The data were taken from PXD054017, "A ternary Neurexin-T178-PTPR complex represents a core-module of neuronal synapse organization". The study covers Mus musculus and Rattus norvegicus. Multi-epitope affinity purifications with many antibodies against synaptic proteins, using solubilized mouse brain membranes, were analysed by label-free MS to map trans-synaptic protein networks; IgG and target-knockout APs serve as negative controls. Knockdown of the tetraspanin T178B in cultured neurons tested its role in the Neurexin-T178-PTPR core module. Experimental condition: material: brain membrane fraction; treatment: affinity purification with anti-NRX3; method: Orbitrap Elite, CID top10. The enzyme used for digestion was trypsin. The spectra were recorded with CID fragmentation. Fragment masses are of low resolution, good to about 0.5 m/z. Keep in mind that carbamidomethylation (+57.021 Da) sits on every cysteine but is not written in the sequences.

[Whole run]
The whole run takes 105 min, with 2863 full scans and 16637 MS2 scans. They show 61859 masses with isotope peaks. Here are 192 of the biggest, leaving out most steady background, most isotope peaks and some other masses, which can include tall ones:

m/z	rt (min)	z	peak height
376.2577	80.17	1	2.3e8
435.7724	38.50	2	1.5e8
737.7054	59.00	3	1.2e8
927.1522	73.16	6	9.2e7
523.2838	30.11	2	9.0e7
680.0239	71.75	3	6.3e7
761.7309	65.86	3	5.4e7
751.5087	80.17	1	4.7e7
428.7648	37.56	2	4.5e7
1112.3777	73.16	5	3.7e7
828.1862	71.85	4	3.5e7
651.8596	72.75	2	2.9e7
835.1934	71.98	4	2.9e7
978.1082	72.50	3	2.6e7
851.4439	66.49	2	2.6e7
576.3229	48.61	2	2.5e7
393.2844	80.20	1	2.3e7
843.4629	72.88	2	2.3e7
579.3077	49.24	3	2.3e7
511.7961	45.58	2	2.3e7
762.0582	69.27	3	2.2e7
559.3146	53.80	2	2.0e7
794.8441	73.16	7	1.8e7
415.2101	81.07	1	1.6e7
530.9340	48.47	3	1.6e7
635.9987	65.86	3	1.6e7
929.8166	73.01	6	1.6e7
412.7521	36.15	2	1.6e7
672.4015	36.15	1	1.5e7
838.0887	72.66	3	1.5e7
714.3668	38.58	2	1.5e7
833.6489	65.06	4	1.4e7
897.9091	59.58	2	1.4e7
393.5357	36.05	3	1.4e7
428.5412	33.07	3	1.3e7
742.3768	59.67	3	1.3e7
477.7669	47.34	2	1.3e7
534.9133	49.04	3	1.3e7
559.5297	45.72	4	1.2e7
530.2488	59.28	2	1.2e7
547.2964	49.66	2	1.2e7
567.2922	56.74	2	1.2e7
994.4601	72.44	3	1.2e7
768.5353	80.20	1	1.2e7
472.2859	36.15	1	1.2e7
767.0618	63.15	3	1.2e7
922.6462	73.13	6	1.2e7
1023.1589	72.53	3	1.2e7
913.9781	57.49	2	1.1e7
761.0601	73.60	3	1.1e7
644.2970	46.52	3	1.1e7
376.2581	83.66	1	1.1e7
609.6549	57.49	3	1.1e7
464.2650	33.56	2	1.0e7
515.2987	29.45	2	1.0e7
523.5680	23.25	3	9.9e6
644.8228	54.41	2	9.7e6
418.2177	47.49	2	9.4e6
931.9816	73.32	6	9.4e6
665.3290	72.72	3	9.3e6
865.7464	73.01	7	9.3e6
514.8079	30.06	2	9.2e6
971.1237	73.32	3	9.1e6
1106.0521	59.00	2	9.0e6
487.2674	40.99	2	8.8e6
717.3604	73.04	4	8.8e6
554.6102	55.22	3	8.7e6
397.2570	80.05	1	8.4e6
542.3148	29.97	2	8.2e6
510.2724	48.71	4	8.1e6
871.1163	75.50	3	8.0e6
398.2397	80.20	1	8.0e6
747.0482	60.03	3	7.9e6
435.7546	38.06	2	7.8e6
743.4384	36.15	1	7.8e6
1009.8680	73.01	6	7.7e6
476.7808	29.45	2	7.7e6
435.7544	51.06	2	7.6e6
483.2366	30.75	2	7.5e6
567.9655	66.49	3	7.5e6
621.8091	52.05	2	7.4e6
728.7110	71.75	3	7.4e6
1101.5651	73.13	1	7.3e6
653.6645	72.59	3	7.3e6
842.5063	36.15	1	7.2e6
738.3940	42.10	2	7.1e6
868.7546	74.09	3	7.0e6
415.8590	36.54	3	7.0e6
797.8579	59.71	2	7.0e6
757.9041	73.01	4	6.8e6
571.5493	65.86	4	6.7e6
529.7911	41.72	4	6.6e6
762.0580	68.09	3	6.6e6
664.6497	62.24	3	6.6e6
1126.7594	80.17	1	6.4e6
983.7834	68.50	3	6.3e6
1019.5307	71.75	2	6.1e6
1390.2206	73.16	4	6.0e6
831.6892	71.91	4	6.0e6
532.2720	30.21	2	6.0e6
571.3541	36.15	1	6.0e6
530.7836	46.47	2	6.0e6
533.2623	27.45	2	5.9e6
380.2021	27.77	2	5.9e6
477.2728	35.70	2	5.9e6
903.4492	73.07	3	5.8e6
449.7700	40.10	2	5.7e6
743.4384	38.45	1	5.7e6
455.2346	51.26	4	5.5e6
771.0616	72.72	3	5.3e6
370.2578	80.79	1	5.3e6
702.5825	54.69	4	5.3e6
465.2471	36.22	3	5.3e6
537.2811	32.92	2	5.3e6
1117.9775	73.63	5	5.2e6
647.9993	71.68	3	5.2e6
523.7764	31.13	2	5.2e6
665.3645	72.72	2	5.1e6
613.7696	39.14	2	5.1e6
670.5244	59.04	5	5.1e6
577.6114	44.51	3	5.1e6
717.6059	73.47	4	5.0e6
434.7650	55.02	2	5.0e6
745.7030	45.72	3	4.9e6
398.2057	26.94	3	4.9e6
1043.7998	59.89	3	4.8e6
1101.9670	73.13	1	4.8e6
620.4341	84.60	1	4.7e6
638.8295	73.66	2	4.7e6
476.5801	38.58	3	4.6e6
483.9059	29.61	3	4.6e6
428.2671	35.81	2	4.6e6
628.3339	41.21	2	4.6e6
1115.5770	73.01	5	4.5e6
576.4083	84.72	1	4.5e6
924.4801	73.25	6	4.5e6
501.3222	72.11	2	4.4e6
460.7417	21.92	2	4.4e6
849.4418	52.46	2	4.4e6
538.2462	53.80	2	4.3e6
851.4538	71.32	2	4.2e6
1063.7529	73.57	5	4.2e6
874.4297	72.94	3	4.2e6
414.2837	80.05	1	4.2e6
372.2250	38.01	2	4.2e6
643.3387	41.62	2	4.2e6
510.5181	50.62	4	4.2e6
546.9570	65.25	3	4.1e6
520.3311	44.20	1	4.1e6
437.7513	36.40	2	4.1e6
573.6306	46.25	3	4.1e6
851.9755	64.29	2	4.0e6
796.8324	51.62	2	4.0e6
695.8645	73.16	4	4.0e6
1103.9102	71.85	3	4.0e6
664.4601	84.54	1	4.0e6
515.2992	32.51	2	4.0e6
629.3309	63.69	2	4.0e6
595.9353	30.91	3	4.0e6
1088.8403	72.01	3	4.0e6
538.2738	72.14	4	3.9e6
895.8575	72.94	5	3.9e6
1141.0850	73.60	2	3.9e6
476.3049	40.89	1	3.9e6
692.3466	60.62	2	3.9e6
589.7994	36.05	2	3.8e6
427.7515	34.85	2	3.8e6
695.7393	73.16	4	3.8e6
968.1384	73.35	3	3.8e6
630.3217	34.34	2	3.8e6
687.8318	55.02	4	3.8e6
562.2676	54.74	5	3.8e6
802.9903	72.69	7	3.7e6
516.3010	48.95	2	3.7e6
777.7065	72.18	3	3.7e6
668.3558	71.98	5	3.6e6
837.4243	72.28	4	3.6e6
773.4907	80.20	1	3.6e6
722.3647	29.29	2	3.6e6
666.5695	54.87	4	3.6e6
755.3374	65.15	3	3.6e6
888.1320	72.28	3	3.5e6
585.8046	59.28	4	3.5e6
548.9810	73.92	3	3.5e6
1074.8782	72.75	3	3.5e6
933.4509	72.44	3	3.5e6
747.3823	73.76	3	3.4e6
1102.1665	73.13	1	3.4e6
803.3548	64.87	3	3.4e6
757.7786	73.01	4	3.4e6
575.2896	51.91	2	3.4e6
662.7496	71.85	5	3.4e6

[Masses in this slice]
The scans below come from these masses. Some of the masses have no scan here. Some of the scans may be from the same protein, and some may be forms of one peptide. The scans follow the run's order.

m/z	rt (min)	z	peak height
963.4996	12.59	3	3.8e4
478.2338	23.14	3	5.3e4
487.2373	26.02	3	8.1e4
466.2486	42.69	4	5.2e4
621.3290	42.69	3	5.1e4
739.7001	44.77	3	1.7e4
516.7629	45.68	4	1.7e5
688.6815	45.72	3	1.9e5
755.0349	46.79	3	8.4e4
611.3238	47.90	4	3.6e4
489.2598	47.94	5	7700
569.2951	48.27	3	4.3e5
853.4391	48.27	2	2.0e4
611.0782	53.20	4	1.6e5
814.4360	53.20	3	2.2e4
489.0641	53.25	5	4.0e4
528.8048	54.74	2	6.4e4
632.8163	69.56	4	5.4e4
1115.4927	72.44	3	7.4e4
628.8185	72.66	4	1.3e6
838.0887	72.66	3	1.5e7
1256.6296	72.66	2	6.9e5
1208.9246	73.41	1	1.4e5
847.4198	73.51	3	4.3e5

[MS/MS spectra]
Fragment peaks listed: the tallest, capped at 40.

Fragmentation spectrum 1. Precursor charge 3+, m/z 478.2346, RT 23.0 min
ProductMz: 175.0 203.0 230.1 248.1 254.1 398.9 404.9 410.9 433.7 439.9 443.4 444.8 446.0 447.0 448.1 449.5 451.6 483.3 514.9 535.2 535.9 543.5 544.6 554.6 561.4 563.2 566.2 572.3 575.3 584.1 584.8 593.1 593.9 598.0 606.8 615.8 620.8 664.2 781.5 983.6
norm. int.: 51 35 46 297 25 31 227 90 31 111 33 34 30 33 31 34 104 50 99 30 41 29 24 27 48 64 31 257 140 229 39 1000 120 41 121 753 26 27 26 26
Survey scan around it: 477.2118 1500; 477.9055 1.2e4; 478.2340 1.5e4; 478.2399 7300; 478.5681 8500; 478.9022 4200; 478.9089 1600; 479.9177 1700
What each peak is:
y2+ +TK 248.1
y9++ 514.9
y11++ +SN(+0.98) 615.8
y11+++ 410.9
y12+++ +S 439.9
b2+ +DS 203.0
b10++ 535.9
b11++ +D 593.1
y2-H2O+ 230.1
y11-H2O++ 606.8
b11-H2O++ 584.1
a2+ 175.0
b4+ or y11-H2O+++ 404.9
y10++ or y5-H2O+ 572.3
Peptide candidates: {"DSSN(+0.98)THSLKVDTK": "leaning, 80%", "anything else": "doubtful, 20%"}
Source protein: Neurexin-3 (Nrxn3, Q6P9K9), if the peptide is right

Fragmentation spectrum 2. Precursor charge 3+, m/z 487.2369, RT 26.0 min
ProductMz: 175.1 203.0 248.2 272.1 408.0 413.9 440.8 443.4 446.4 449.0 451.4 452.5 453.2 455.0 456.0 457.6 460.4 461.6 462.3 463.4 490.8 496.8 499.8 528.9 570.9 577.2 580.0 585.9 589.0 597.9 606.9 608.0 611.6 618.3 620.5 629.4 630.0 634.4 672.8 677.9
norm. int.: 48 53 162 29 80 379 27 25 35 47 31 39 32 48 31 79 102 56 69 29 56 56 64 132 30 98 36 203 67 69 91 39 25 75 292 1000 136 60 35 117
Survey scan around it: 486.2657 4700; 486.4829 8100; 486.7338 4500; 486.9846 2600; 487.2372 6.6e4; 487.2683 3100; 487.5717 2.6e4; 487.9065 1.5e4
What each peak is:
y2+ +TK 248.2
y4+ +VD 462.3
y5+ +K(+27.99) 618.3
y9++ 528.9
y10++ +N 585.9
y11++ +S 629.4
y12++ +S 672.8
b2+ +DS 203.0
b9++ 499.8
b11++ +VD 606.9
y11-H2O++ 620.5
b3-H2O+ 272.1
a2+ 175.1
y10-H2O++ or y10-NH3++ 577.2
y4+ isotope 463.4
Peptide candidates: {"DSSNTHSLK(+27.99)VDTK": "leaning, 65%", "DSSNTHS(+27.99)LKVDTK": "doubtful, 15%", "DSSNT(+27.99)HSLKVDTK": "doubtful, 10%"}
The fragments leave the site open.
Source protein: Neurexin-3 (Nrxn3, Q6P9K9)

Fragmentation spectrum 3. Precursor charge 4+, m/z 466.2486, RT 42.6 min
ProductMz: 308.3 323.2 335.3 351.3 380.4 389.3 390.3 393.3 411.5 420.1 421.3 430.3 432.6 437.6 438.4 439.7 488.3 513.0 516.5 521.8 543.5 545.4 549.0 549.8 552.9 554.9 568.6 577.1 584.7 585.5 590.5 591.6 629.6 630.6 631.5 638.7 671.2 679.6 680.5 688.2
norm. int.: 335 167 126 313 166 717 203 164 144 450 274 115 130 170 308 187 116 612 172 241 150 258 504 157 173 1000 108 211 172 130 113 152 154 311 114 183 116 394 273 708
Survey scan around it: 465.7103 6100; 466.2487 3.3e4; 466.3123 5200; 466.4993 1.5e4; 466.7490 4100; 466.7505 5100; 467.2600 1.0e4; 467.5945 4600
What each peak is:
y3+ +ITR 389.3
y4+ +V 488.3
y6++ +NV 351.3
y9++ +QWH 577.1
b11++ 688.2
y7++ or b7++ 420.1
y8++ or b8++ 513.0
y3+ isotope 390.3
Peptide candidates: {"RPLNDNQWHNVVITR": "fairly confident, 95%"}
Source protein: Neurexin-3 (Nrxn3, Q6P9K9)

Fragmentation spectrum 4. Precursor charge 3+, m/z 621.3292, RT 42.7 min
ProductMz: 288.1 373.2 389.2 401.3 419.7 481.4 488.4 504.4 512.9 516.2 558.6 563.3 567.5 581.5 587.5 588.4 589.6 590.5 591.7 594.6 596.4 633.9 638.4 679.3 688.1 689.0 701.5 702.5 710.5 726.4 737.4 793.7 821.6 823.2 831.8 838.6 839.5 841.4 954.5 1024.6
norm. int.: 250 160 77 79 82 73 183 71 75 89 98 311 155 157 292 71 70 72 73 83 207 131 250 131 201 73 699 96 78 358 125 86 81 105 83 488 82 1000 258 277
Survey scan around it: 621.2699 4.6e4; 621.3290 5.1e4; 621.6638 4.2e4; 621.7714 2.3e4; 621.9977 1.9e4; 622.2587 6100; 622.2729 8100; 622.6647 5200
The same neutral mass as scan 3, in a different charge state and at about the same time. The peaks in common include scan 3's b11++, y3+ and y4+.
What each peak is:
y3+ +ITR 389.2
y4+ +V 488.4
y5+ +V 587.5
y6+ +N 701.5
y7+ +H 838.6
y10++ +NQW 633.9
b4+ 481.4
b5+ +D 596.4
b6+ +N 710.5
b9++ +QWH 581.5
b10++ +N 638.4
b11++ +V 688.1
b12++ +V 737.4
b14+++ +IT 563.3
y7-NH3+ 821.6
y7++ or b7++ 419.7
y8+ or b8+ 1024.6
y5+ isotope 588.4
y6+ isotope 702.5
y7+ isotope 839.5
Peptide candidates: {"RPLNDNQWHNVVITR": "confident, 99%"}
Source protein: Neurexin-3 (Nrxn3, Q6P9K9)

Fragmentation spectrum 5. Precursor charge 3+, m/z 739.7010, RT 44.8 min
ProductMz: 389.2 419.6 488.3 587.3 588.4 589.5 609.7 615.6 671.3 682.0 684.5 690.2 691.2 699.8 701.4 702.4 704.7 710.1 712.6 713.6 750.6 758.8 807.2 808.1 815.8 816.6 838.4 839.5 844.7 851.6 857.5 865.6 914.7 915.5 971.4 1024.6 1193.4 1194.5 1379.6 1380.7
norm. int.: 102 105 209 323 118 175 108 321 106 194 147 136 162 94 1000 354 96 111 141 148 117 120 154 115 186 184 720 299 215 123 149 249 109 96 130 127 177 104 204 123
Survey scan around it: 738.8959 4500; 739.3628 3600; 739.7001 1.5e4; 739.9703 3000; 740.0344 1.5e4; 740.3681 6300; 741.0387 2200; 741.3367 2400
Relative to scan 4, this peptide measures about 355.12 Da heavier. Recurring here: scan 4's y3+, y4+, y5+, y6+ and y7+. Shifted by that mass, divided by the ion's charge: that scan's b9++ to 758.8 (b13++ here), b10++ to 815.8 (b14++ here), b11++ to 865.6 (b15++ here).
What each peak is:
y3+ +ITR 389.2
y4+ +V 488.3
y5+ +V 587.3
y6+ +N 701.4
y7+ +H 838.4
y8+ +W 1024.6
y14++ 844.7
y15+++ +R 615.6
b11+ 1193.4
b12+ +W 1379.6
b12++ 690.2
b13++ +H 758.8
b14++ +N 815.8
b15++ +V 865.6
y5+ isotope 588.4
y6+ isotope 702.4
y7+ isotope 839.5
b11+ isotope 1194.5
b12+ isotope 1380.7
Peptide candidates: {"GNSDRPLND(-18.01)NQWHNVVITR": "tentative, 50%", "GNSD(-18.01)RPLNDNQWHNVVITR": "doubtful, 20%", "GNS(-18.01)DRPLNDNQWHNVVITR": "doubtful, 10%", "anything else": "doubtful, 20%"}
The fragments leave the site open.
Source protein: Neurexin-3 (Nrxn3, Q6P9K9), if the peptide is right

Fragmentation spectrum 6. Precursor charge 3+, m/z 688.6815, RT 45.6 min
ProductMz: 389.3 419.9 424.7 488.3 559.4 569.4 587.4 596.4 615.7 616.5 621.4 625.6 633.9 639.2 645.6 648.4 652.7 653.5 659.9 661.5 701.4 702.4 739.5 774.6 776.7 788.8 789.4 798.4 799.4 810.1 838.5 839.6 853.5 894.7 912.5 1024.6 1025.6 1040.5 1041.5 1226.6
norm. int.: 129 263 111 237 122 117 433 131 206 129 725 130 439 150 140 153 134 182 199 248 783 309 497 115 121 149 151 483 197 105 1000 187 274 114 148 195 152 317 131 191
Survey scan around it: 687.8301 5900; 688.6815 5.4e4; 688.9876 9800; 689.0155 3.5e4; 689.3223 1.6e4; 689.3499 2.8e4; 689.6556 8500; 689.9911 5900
Relative to scan 4, this peptide measures about 202.06 Da heavier. Recurring here: that scan's y3+, y4+, y5+, y6+, y7+ and y10++. Moved by the same mass, divided by the ion's charge: scan 4's b5+ to 798.4 (b7+ here), b6+ to 912.5 (b8+ here), b10++ to 739.5 (b12++ here), b11++ to 788.8 (b13++ here).
What each peak is:
y3+ +ITR 389.3
y4+ +V 488.3
y5+ +V 587.4
y6+ +N 701.4
y7+ +H 838.5
y7++ 419.9
y8+ +W 1024.6
y10++ +NQ 633.9
y14++ 853.5
y15+++ +R 621.4
y16+++ +D 659.9
b5+ 569.4
b7+ +ND 798.4
b8+ +N 912.5
b9+ +Q 1040.5
b10+ +W 1226.6
b12++ +HN 739.5
b13++ +V 788.8
b14+++ +V 559.4
y6+ isotope 702.4
b7+ isotope 799.4
y7+ isotope 839.6
y8+ isotope 1025.6
b9+ isotope 1041.5
Peptide candidates: {"SDRPLNDNQWHNVVITR": "confident, 99%"}
Source protein: Neurexin-3 (Nrxn3, Q6P9K9)

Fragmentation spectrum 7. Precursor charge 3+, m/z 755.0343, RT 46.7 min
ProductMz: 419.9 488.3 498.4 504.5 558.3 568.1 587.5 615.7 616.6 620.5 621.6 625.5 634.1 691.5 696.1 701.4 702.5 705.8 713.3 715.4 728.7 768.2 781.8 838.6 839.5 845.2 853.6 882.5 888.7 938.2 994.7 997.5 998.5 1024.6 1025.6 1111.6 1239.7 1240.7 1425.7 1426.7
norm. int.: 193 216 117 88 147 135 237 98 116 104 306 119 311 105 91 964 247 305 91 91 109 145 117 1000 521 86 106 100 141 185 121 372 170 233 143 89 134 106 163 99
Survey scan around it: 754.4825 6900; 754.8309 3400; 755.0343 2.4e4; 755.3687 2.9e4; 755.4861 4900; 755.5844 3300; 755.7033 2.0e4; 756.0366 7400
Compared with scan 6, this peptide measures about 199.06 Da heavier. The peaks in common include that scan's y5+, y6+, y7+, y7++, y8+, y10++, y14++ and y15+++. Moved by the same mass, divided by the ion's charge: scan 6's b7+ to 997.5 (b9+ here), b8+ to 1111.6 (b10+ here), b9+ to 1239.7 (b11+ here), b10+ to 1425.7 (b12+ here), b13++ to 888.7 (b15++ here).
What each peak is:
y4+ 488.3
y5+ +V 587.5
y6+ +N 701.4
y7+ +H 838.6
y7++ 419.9
y8+ +W 1024.6
y10++ +NQ 634.1
y11++ +D 691.5
y14++ +PLN 853.6
y15+++ +R 621.6
b5+ 558.3
b8+ +PLN 882.5
b9+ +D 997.5
b10+ +N 1111.6
b11+ +Q 1239.7
b11++ 620.5
b12+ +W 1425.7
b12++ 713.3
b13++ +H 781.8
b15++ +NV 888.7
b16++ +V 938.2
b17++ +I 994.7
y9-H2O++ 568.1
y6+ isotope 702.5
y7+ isotope 839.5
b9+ isotope 998.5
y8+ isotope 1025.6
b11+ isotope 1240.7
b12+ isotope 1426.7
Peptide candidates: {"(+27.99)-GNSDRPLNDNQWHNVVITR": "leaning, 75%", "GNS(+27.99)DRPLNDNQWHNVVITR": "doubtful, 15%"}
The fragments leave the site open.
Source protein: Neurexin-3 (Nrxn3, Q6P9K9)

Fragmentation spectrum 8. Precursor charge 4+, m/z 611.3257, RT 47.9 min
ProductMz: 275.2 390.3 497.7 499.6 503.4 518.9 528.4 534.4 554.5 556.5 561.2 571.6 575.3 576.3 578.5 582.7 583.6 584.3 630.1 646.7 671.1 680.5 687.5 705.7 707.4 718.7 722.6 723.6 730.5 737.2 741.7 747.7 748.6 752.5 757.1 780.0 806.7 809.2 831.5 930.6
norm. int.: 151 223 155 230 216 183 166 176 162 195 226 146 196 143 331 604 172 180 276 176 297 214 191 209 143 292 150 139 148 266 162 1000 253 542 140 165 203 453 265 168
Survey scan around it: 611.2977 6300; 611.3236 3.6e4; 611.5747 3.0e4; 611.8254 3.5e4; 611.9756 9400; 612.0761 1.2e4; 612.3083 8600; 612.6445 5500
What each peak is:
y3+ +GAK 275.2
y4+ +N(+0.98) 390.3
y5+ +I 503.4
y7+ +QV 730.5
y8+ +T 831.5
y9+ +V 930.6
y12++ +TKV 630.1
y13++ +D 687.5
y14++ +V 737.2
y20+++ 718.7
y21+++ +S 747.7
b13++ 707.4
b14++ +V 757.1
b15++ +V 806.7
Peptide candidates: {"DSSNTHSLKVDTKVVTQVIN(+0.98)GAK": "fairly confident, 95%"}
Source protein: Neurexin-3 (Nrxn3, Q6P9K9)

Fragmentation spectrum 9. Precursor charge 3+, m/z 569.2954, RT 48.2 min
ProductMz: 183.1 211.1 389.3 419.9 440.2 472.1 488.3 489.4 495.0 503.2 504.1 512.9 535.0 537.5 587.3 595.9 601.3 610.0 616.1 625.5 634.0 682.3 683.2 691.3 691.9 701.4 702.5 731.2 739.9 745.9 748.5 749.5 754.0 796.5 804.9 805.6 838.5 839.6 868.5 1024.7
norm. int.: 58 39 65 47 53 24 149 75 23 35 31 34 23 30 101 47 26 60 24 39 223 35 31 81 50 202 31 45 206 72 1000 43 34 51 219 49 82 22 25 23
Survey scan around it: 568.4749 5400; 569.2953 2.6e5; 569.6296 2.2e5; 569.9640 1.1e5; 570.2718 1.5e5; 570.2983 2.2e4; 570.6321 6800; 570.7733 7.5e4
Relative to scan 3, this peptide measures about 156.10 Da lighter. The peaks in common include that scan's y3+ and y4+. Shifted by that mass, divided by the ion's charge: scan 3's b11++ to 610.0 (b10++ here).
What each peak is:
y3+ +ITR 389.3
y4+ +V 488.3
y5+ +V 587.3
y6+ +N 701.4
y7+ +H 838.5
y7++ 419.9
y8+ +W 1024.7
y8++ 512.9
y10++ +NQ 634.0
y11++ +D 691.3
y12++ +N 748.5
y13++ +L 804.9
b2+ +PL 211.1
b4+ +ND 440.2
b6+ +NQ 682.3
b7+ +W 868.5
b8++ +H 503.2
b10++ +NV 610.0
a2+ 183.1
y6+ isotope 702.5
y7+ isotope 839.6
Peptide candidates: {"PLNDNQWHNVVITR": "confident, 99%"}
Source protein: Neurexin-3 (Nrxn3, Q6P9K9)

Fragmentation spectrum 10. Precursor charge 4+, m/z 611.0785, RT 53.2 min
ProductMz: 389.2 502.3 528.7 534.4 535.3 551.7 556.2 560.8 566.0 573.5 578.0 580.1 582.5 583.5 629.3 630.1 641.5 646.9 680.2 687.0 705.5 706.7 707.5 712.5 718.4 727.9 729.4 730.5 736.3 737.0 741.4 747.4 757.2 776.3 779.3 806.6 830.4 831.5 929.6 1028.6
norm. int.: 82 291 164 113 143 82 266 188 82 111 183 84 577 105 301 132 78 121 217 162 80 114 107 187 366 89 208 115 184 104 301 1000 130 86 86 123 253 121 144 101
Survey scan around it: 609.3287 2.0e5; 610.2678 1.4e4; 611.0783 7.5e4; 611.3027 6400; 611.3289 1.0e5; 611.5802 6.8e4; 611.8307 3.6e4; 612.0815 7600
Against scan 8, the neutral mass is about 0.99 Da lighter. Recurring here: scan 8's b14++, b15++, y20+++ and y21+++.
What each peak is:
y4+ 389.2
y5+ +I 502.3
y8+ +TQV 830.4
y9+ +V 929.6
y10+ +V 1028.6
y12++ +TK 629.3
y13++ +D 687.0
y20+++ 718.4
y21+++ +S 747.4
y22+++ +S 776.3
b10++ 535.3
b14++ 757.2
b15++ +V 806.6
b18-H2O+++ 641.5
y7+ or b7+ 729.4
y8+ isotope 831.5
Peptide candidates: {"DSSNTHSLKVDTKVVTQVINGAK": "confident, 99%"}
Source protein: Neurexin-3 (Nrxn3, Q6P9K9)

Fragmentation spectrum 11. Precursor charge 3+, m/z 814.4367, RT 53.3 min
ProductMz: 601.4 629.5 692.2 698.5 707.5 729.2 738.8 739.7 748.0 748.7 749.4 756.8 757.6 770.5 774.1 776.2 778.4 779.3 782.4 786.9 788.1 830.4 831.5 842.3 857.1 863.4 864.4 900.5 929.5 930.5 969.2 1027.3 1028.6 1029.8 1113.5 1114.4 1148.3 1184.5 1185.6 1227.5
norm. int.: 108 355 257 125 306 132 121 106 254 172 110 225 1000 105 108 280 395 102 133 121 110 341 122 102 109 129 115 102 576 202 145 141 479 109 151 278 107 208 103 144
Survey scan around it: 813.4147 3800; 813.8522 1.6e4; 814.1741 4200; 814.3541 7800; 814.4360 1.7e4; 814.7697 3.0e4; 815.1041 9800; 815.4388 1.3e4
Same neutral mass as scan 10, in a different charge state and at about the same time. The peaks in common include that scan's b14++, y8+, y9+, y10+ and y12++.
What each peak is:
y6+ 601.4
y8+ +TQ 830.4
y9+ +V 929.5
y10+ +V 1028.6
y12++ +TK 629.5
y17++ 900.5
y18++ +H 969.2
b7+ 729.2
b8+ +L 842.3
b11+ +KVD 1184.5
b13++ +TK 707.5
b14++ +V 756.8
b19++ 1027.3
b22++ +NGA 1148.3
b13-H2O++ 698.5
b14-H2O++ 748.0
b16++ or y16++ 857.1
y8+ isotope 831.5
y9+ isotope 930.5
y10+ isotope 1029.8
b11+ isotope 1185.6
Peptide candidates: {"DSSNTHSLKVDTKVVTQVINGAK": "confident, 99%"}
Source protein: Neurexin-3 (Nrxn3, Q6P9K9)

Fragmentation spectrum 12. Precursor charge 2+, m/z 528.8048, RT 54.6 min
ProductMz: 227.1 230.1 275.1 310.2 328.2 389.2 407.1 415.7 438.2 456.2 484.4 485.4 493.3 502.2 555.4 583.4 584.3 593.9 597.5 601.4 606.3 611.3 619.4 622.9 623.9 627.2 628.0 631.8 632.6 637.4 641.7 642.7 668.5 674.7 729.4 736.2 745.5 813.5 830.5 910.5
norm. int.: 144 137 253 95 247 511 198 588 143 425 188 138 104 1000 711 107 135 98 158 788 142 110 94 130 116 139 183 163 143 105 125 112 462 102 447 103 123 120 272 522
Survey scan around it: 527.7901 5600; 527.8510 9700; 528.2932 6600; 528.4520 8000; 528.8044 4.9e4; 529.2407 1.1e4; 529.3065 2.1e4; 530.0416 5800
Compared with scan 10, the neutral mass is about 1384.69 Da lighter. Shared peaks include scan 10's y4+, y5+ and y8+.
What each peak is:
y3+ +GAK 275.1
y4+ +N 389.2
y5+ +I 502.2
y6+ +V 601.4
y7+ +Q 729.4
y8+ +T 830.5
y8++ 415.7
b2+ +(+27.99)-VV 227.1
b3+ +T 328.2
b4+ +Q 456.2
b5+ +V 555.4
b6+ +I 668.5
b9+ +NGA 910.5
y6-NH3+ 584.3
y8-NH3+ 813.5
b3-H2O+ 310.2
b4-H2O+ 438.2
Peptide candidates: {"(+27.99)-VVTQVINGAK": "fairly confident, 90%"}
Source protein: Neurexin-3 (Nrxn3, Q6P9K9)

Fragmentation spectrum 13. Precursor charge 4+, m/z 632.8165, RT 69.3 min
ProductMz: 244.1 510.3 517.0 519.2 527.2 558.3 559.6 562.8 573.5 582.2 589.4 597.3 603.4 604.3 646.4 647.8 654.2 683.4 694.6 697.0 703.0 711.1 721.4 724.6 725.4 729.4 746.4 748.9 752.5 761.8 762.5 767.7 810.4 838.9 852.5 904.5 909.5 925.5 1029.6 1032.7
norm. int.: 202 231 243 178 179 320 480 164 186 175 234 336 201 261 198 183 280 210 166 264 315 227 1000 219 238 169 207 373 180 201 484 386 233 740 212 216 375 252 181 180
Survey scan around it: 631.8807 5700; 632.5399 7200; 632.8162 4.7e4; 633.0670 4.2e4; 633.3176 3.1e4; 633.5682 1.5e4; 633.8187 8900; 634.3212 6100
What each peak is:
y2+ +PK 244.1
y5+ +SNL 558.3
y6+ +Y 721.4
y7+ +M 852.5
y8+ +G 909.5
y14++ 748.9
b9+ 1032.7
b9++ 517.0
b12++ +M(+15.99)AG 654.2
b13++ +L 711.1
b14++ +A 746.4
b15++ +Q 810.4
b16++ +G 838.9
b17++ +M 904.5
b19++ +YS 1029.6
Peptide candidates: {"NLDLKGDLYM(+15.99)AGLAQGMYSNLPK": "leaning, 70%", "NLDLKGDLYMAGLAQGM(+15.99)YSNLPK": "doubtful, 30%"}
The fragments leave the site open.
Source protein: Neurexin-3 (Nrxn3, Q6P9K9)

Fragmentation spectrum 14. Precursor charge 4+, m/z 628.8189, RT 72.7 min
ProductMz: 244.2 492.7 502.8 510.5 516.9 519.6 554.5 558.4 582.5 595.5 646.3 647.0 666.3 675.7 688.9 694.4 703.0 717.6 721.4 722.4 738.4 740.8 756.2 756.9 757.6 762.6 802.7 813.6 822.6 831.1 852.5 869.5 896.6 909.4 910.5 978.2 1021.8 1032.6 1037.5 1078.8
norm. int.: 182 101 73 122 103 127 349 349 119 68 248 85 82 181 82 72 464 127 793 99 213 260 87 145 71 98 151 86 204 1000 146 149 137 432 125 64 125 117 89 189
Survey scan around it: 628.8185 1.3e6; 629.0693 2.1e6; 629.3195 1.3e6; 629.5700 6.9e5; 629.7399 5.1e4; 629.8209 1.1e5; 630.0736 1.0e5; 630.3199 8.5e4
What each peak is:
y2+ +PK 244.2
y5+ +SNL 558.4
y6+ +Y 721.4
y7+ +M 852.5
y8+ +G 909.4
y9+ +Q 1037.5
y13++ 675.7
y14++ +M 740.8
y15++ +Y 822.6
y21+++ 762.6
b8+ 869.5
b9+ +Y 1032.6
b9++ 516.9
b10++ +M 582.5
b12++ +AG 646.3
b13++ +L 703.0
b15++ +AQ 802.7
b16++ +G 831.1
b17++ +M 896.6
b18++ +Y 978.2
b19++ +S 1021.8
b20++ +N 1078.8
y13-H2O++ 666.3
y15-H2O++ 813.6
b14++ or b7-H2O+ 738.4
y6+ isotope 722.4
y8+ isotope 910.5
Peptide candidates: {"NLDLKGDLYMAGLAQGMYSNLPK": "confident, 99%"}
Source protein: Neurexin-3 (Nrxn3, Q6P9K9)

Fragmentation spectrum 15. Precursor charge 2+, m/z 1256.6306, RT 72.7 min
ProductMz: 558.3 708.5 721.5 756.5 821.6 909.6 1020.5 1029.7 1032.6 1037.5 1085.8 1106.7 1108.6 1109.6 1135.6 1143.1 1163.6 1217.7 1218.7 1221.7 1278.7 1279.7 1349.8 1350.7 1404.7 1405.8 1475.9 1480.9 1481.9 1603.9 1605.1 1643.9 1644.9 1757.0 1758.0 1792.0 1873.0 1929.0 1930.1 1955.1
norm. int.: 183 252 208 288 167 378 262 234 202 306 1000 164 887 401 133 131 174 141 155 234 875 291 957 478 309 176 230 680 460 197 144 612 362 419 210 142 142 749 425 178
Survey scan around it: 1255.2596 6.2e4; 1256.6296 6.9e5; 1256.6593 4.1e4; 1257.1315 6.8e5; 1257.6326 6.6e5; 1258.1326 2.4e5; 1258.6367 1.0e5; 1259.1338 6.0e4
Same neutral mass as scan 14, at another charge and at about the same time. Shared peaks include scan 14's b9+, y5+, y6+, y8+ and y9+.
What each peak is:
y5+ 558.3
y6+ +Y 721.5
y8+ +GM 909.6
y9+ +Q 1037.5
y10+ +A 1108.6
y11+ +L 1221.7
y12+ +G 1278.7
y13+ +A 1349.8
y14+ +M 1480.9
y15+ +Y 1643.9
y16+ +L 1757.0
y18+ +GD 1929.0
y20++ +LK 1085.8
y21++ +D 1143.1
b7+ 756.5
b9+ +LY 1032.6
b10+ +M 1163.6
b13+ +AGL 1404.7
b14+ +A 1475.9
b15+ +Q 1603.9
b17+ +GM 1792.0
b18+ +Y 1955.1
y9-NH3+ 1020.5
b11-NH3+ 1217.7
a10+ or b21++ 1135.6
y10+ isotope 1109.6
y12+ isotope 1279.7
y13+ isotope 1350.7
b13+ isotope 1405.8
y14+ isotope 1481.9
b15+ isotope 1605.1
y15+ isotope 1644.9
y16+ isotope 1758.0
y18+ isotope 1930.1
Peptide candidates: {"NLDLKGDLYMAGLAQGMYSNLPK": "confident, 99%"}
Source protein: Neurexin-3 (Nrxn3, Q6P9K9)

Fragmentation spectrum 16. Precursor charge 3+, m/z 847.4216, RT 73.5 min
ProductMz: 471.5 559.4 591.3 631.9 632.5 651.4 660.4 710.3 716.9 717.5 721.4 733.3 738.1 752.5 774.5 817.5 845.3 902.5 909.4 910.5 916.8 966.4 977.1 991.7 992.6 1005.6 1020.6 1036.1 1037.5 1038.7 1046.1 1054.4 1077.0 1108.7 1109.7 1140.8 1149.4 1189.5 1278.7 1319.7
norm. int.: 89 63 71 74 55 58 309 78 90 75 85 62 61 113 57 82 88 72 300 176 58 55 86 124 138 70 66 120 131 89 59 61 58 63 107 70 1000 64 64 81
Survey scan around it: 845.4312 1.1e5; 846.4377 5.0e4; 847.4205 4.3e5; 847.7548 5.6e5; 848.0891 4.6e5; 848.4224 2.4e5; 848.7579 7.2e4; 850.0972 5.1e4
What each peak is:
y4+ 471.5
y6+ +YS 721.4
y8+ +GM 909.4
y9+ +Q 1037.5
y10+ +A 1108.7
y12+ +GL 1278.7
b11++ 631.9
b12+ +G 1319.7
b12++ 660.4
b13++ +L 716.9
b14++ +A 752.5
b16++ +QG 845.3
b21++ 1149.4
y9+ isotope 1038.7
Peptide candidates: {"(+27.99)-NLDLKGDLYMAGLAQGMYSNLPK": "doubtful, 25%", "NLDLK(+27.99)GDLYMAGLAQGMYSNLPK": "doubtful, 5%", "anything else": "leaning, 70%"}
The fragments leave the site open.
Source protein: Neurexin-3 (Nrxn3, Q6P9K9), if the peptide is right

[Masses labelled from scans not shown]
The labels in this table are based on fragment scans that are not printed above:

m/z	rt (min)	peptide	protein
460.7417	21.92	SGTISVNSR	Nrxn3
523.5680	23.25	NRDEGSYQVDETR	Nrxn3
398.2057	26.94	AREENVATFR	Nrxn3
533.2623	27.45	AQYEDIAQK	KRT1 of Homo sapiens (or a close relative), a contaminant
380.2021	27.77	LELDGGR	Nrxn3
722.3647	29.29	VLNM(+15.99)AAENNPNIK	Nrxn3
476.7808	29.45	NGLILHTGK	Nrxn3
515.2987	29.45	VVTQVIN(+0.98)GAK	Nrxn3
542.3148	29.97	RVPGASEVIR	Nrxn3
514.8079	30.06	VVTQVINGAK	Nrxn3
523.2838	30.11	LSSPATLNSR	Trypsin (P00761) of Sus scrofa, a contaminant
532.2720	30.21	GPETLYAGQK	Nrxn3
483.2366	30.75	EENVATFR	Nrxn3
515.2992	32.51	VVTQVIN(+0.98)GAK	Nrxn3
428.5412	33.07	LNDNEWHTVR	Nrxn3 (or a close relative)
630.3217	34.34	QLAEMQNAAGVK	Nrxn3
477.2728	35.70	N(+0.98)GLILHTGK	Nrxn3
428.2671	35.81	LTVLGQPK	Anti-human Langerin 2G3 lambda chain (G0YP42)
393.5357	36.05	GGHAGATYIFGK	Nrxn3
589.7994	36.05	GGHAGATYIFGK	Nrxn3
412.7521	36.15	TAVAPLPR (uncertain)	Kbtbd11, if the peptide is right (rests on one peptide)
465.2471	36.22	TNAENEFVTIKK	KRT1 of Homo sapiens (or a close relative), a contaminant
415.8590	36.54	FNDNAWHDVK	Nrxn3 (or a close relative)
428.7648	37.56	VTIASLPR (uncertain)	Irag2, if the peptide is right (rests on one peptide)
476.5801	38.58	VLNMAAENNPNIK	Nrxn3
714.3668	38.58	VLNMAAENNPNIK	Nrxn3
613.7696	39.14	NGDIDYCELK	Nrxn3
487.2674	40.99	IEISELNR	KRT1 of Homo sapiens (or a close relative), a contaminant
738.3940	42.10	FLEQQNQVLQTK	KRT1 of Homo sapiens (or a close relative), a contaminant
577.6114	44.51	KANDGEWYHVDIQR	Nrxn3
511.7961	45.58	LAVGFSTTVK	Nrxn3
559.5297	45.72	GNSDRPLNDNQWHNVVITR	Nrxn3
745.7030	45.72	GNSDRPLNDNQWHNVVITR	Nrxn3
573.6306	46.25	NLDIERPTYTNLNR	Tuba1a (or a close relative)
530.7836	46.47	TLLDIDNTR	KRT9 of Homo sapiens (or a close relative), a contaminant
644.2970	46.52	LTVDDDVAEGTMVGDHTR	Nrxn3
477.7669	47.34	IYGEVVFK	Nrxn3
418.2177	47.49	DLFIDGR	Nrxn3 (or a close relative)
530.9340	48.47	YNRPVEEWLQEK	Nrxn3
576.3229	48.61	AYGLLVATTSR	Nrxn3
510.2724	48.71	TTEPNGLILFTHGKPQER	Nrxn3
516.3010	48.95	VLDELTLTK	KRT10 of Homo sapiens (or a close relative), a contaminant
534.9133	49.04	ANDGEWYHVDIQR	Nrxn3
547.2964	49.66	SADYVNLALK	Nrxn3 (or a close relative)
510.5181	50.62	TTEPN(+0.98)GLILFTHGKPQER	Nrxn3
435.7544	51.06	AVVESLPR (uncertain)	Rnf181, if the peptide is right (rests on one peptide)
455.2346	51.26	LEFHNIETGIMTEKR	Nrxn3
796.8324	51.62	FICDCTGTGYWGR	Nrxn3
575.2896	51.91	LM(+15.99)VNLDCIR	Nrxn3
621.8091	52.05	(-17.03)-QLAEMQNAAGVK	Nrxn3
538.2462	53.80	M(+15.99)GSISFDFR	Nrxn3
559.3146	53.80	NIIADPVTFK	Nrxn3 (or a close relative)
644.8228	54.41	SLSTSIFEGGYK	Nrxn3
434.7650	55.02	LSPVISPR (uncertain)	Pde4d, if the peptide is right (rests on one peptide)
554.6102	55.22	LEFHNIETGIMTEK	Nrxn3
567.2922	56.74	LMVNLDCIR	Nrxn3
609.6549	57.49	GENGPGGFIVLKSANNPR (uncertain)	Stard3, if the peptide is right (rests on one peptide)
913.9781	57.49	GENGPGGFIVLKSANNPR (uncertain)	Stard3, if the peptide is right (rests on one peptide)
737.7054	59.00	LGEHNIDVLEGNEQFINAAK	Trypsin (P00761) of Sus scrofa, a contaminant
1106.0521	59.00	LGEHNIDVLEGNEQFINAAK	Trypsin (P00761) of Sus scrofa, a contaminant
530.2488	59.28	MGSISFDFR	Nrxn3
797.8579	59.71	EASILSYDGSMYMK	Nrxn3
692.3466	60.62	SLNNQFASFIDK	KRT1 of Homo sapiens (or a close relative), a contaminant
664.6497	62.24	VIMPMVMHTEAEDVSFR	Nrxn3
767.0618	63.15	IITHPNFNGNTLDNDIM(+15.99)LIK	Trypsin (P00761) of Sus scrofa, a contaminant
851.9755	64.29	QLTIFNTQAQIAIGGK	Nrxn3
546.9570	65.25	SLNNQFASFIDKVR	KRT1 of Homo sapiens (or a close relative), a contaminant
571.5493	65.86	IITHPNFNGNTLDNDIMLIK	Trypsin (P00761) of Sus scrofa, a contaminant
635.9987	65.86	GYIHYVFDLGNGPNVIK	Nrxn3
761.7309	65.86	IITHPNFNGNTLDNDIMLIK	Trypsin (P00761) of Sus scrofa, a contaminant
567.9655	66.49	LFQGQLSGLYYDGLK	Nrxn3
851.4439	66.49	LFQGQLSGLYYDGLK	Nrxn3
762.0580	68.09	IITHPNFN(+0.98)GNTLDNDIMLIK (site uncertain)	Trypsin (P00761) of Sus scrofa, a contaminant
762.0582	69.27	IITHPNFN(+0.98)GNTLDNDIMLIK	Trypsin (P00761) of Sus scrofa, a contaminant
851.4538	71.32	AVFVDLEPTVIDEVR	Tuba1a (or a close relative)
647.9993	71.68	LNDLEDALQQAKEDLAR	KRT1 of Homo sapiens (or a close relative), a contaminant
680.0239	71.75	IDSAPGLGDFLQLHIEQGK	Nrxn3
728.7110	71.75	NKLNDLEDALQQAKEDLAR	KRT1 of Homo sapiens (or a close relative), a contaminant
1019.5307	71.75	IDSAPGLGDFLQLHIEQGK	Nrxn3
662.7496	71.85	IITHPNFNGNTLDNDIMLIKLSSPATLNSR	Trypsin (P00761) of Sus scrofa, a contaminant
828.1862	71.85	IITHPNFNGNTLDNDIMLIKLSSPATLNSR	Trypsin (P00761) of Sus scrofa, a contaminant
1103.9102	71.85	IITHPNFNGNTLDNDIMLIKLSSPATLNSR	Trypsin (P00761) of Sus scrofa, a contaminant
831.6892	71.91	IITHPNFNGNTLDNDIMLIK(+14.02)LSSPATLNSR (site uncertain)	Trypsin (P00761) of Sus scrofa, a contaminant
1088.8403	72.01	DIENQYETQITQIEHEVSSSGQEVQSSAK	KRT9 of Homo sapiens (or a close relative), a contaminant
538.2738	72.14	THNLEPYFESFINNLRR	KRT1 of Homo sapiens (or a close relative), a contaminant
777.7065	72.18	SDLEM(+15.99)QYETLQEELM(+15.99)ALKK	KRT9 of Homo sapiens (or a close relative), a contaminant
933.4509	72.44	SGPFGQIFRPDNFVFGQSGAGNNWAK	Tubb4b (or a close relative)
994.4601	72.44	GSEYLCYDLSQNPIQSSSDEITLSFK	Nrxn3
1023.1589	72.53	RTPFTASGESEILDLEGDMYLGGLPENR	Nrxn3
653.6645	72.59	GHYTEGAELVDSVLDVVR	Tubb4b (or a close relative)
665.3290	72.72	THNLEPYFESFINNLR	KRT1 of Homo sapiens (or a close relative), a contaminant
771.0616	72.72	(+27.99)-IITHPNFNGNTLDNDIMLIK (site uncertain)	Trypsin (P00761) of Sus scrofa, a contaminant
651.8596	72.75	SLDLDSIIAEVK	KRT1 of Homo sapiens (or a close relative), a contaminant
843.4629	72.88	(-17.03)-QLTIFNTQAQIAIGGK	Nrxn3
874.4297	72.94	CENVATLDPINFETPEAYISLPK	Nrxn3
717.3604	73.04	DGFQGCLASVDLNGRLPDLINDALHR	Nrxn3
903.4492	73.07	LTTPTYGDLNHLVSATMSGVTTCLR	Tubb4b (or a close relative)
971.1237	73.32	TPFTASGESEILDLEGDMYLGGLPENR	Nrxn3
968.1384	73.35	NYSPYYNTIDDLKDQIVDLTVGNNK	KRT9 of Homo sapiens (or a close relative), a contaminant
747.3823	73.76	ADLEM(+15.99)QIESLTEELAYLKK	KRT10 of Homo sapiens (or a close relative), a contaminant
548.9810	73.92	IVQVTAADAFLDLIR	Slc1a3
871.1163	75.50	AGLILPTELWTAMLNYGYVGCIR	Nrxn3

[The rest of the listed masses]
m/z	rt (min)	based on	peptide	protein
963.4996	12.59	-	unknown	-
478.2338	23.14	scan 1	DSSN(+0.98)THSLKVDTK (uncertain)	Nrxn3, if the peptide is right
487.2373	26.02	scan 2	DSSNTHSLK(+27.99)VDTK (site uncertain)	Nrxn3
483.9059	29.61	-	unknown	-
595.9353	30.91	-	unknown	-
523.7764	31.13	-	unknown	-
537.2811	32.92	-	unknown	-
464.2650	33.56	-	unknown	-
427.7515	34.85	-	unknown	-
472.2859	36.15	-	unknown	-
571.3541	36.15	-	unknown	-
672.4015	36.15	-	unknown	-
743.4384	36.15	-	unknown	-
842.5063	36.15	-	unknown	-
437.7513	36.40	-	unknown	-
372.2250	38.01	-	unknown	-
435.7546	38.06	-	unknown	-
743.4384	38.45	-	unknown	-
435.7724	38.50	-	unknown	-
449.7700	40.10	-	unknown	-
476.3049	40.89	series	probably an ethoxylated polymer, in a series 44.026 Da apart in neutral mass	-
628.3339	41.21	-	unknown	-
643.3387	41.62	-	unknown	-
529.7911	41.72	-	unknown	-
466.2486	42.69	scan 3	RPLNDNQWHNVVITR	Nrxn3
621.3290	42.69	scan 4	RPLNDNQWHNVVITR	Nrxn3
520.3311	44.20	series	probably an ethoxylated polymer, in a series 44.026 Da apart in neutral mass	-
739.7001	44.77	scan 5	GNSDRPLND(-18.01)NQWHNVVITR (uncertain)	Nrxn3, if the peptide is right
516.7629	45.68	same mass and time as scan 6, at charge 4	SDRPLNDNQWHNVVITR	Nrxn3
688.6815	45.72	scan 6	SDRPLNDNQWHNVVITR	Nrxn3
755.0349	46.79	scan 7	(+27.99)-GNSDRPLNDNQWHNVVITR (site uncertain)	Nrxn3
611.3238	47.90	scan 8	DSSNTHSLKVDTKVVTQVIN(+0.98)GAK	Nrxn3
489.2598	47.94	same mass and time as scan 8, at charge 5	DSSNTHSLKVDTKVVTQVIN(+0.98)GAK	Nrxn3
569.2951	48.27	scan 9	PLNDNQWHNVVITR	Nrxn3
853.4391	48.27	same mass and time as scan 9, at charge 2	PLNDNQWHNVVITR	Nrxn3
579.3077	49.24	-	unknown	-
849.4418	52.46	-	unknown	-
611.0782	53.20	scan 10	DSSNTHSLKVDTKVVTQVINGAK	Nrxn3
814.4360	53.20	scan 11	DSSNTHSLKVDTKVVTQVINGAK	Nrxn3
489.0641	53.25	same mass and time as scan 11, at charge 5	DSSNTHSLKVDTKVVTQVINGAK	Nrxn3
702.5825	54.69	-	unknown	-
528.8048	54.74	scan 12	(+27.99)-VVTQVINGAK	Nrxn3
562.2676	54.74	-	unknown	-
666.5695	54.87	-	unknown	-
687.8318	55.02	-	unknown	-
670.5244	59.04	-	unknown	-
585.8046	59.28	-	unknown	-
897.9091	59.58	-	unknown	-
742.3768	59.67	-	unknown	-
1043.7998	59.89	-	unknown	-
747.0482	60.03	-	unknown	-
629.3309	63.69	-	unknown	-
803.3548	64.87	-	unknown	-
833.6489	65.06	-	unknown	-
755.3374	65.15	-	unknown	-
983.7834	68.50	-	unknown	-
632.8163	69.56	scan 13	NLDLKGDLYM(+15.99)AGLAQGMYSNLPK (site uncertain)	Nrxn3
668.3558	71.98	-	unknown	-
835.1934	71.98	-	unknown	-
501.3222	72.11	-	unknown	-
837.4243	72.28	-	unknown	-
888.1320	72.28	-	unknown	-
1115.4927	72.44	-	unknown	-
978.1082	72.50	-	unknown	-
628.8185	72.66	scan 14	NLDLKGDLYMAGLAQGMYSNLPK	Nrxn3
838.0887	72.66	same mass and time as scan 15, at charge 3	NLDLKGDLYMAGLAQGMYSNLPK	Nrxn3
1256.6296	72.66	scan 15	NLDLKGDLYMAGLAQGMYSNLPK	Nrxn3
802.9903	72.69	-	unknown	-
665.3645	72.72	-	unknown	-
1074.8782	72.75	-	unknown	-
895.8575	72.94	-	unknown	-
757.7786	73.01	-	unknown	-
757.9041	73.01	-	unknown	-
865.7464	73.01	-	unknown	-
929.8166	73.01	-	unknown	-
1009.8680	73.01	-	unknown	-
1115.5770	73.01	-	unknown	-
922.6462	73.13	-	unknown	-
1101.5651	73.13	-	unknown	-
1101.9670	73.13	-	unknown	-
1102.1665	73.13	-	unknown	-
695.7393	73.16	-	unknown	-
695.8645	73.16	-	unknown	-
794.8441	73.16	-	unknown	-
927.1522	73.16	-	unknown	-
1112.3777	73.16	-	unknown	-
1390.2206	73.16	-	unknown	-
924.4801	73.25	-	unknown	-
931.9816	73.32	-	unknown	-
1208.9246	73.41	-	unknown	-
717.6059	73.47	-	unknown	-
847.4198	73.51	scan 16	(+27.99)-NLDLKGDLYMAGLAQGMYSNLPK (only a guess)	Nrxn3, if the peptide is right
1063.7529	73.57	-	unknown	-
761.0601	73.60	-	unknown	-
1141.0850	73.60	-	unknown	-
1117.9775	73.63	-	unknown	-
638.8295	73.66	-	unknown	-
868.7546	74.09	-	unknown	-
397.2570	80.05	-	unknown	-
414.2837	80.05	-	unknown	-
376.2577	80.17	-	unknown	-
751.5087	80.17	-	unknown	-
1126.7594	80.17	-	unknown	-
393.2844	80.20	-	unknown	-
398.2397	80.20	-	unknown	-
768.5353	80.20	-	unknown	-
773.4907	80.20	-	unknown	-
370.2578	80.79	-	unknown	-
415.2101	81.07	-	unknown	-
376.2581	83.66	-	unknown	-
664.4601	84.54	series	probably an ethoxylated polymer, in a series 44.026 Da apart in neutral mass	-
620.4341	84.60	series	probably an ethoxylated polymer, in a series 44.026 Da apart in neutral mass	-
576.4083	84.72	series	probably an ethoxylated polymer, in a series 44.026 Da apart in neutral mass	-

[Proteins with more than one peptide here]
- Scans 2, 3, 4, 6, 7, 8, 9, 10, 11, 12, 13, 14 and 15: 8 peptides of Neurexin-3 (Nrxn3, Q6P9K9). These scans cover residues 943-1007 of its 1571 residues. Scans 1, 5 and 16 may belong here too.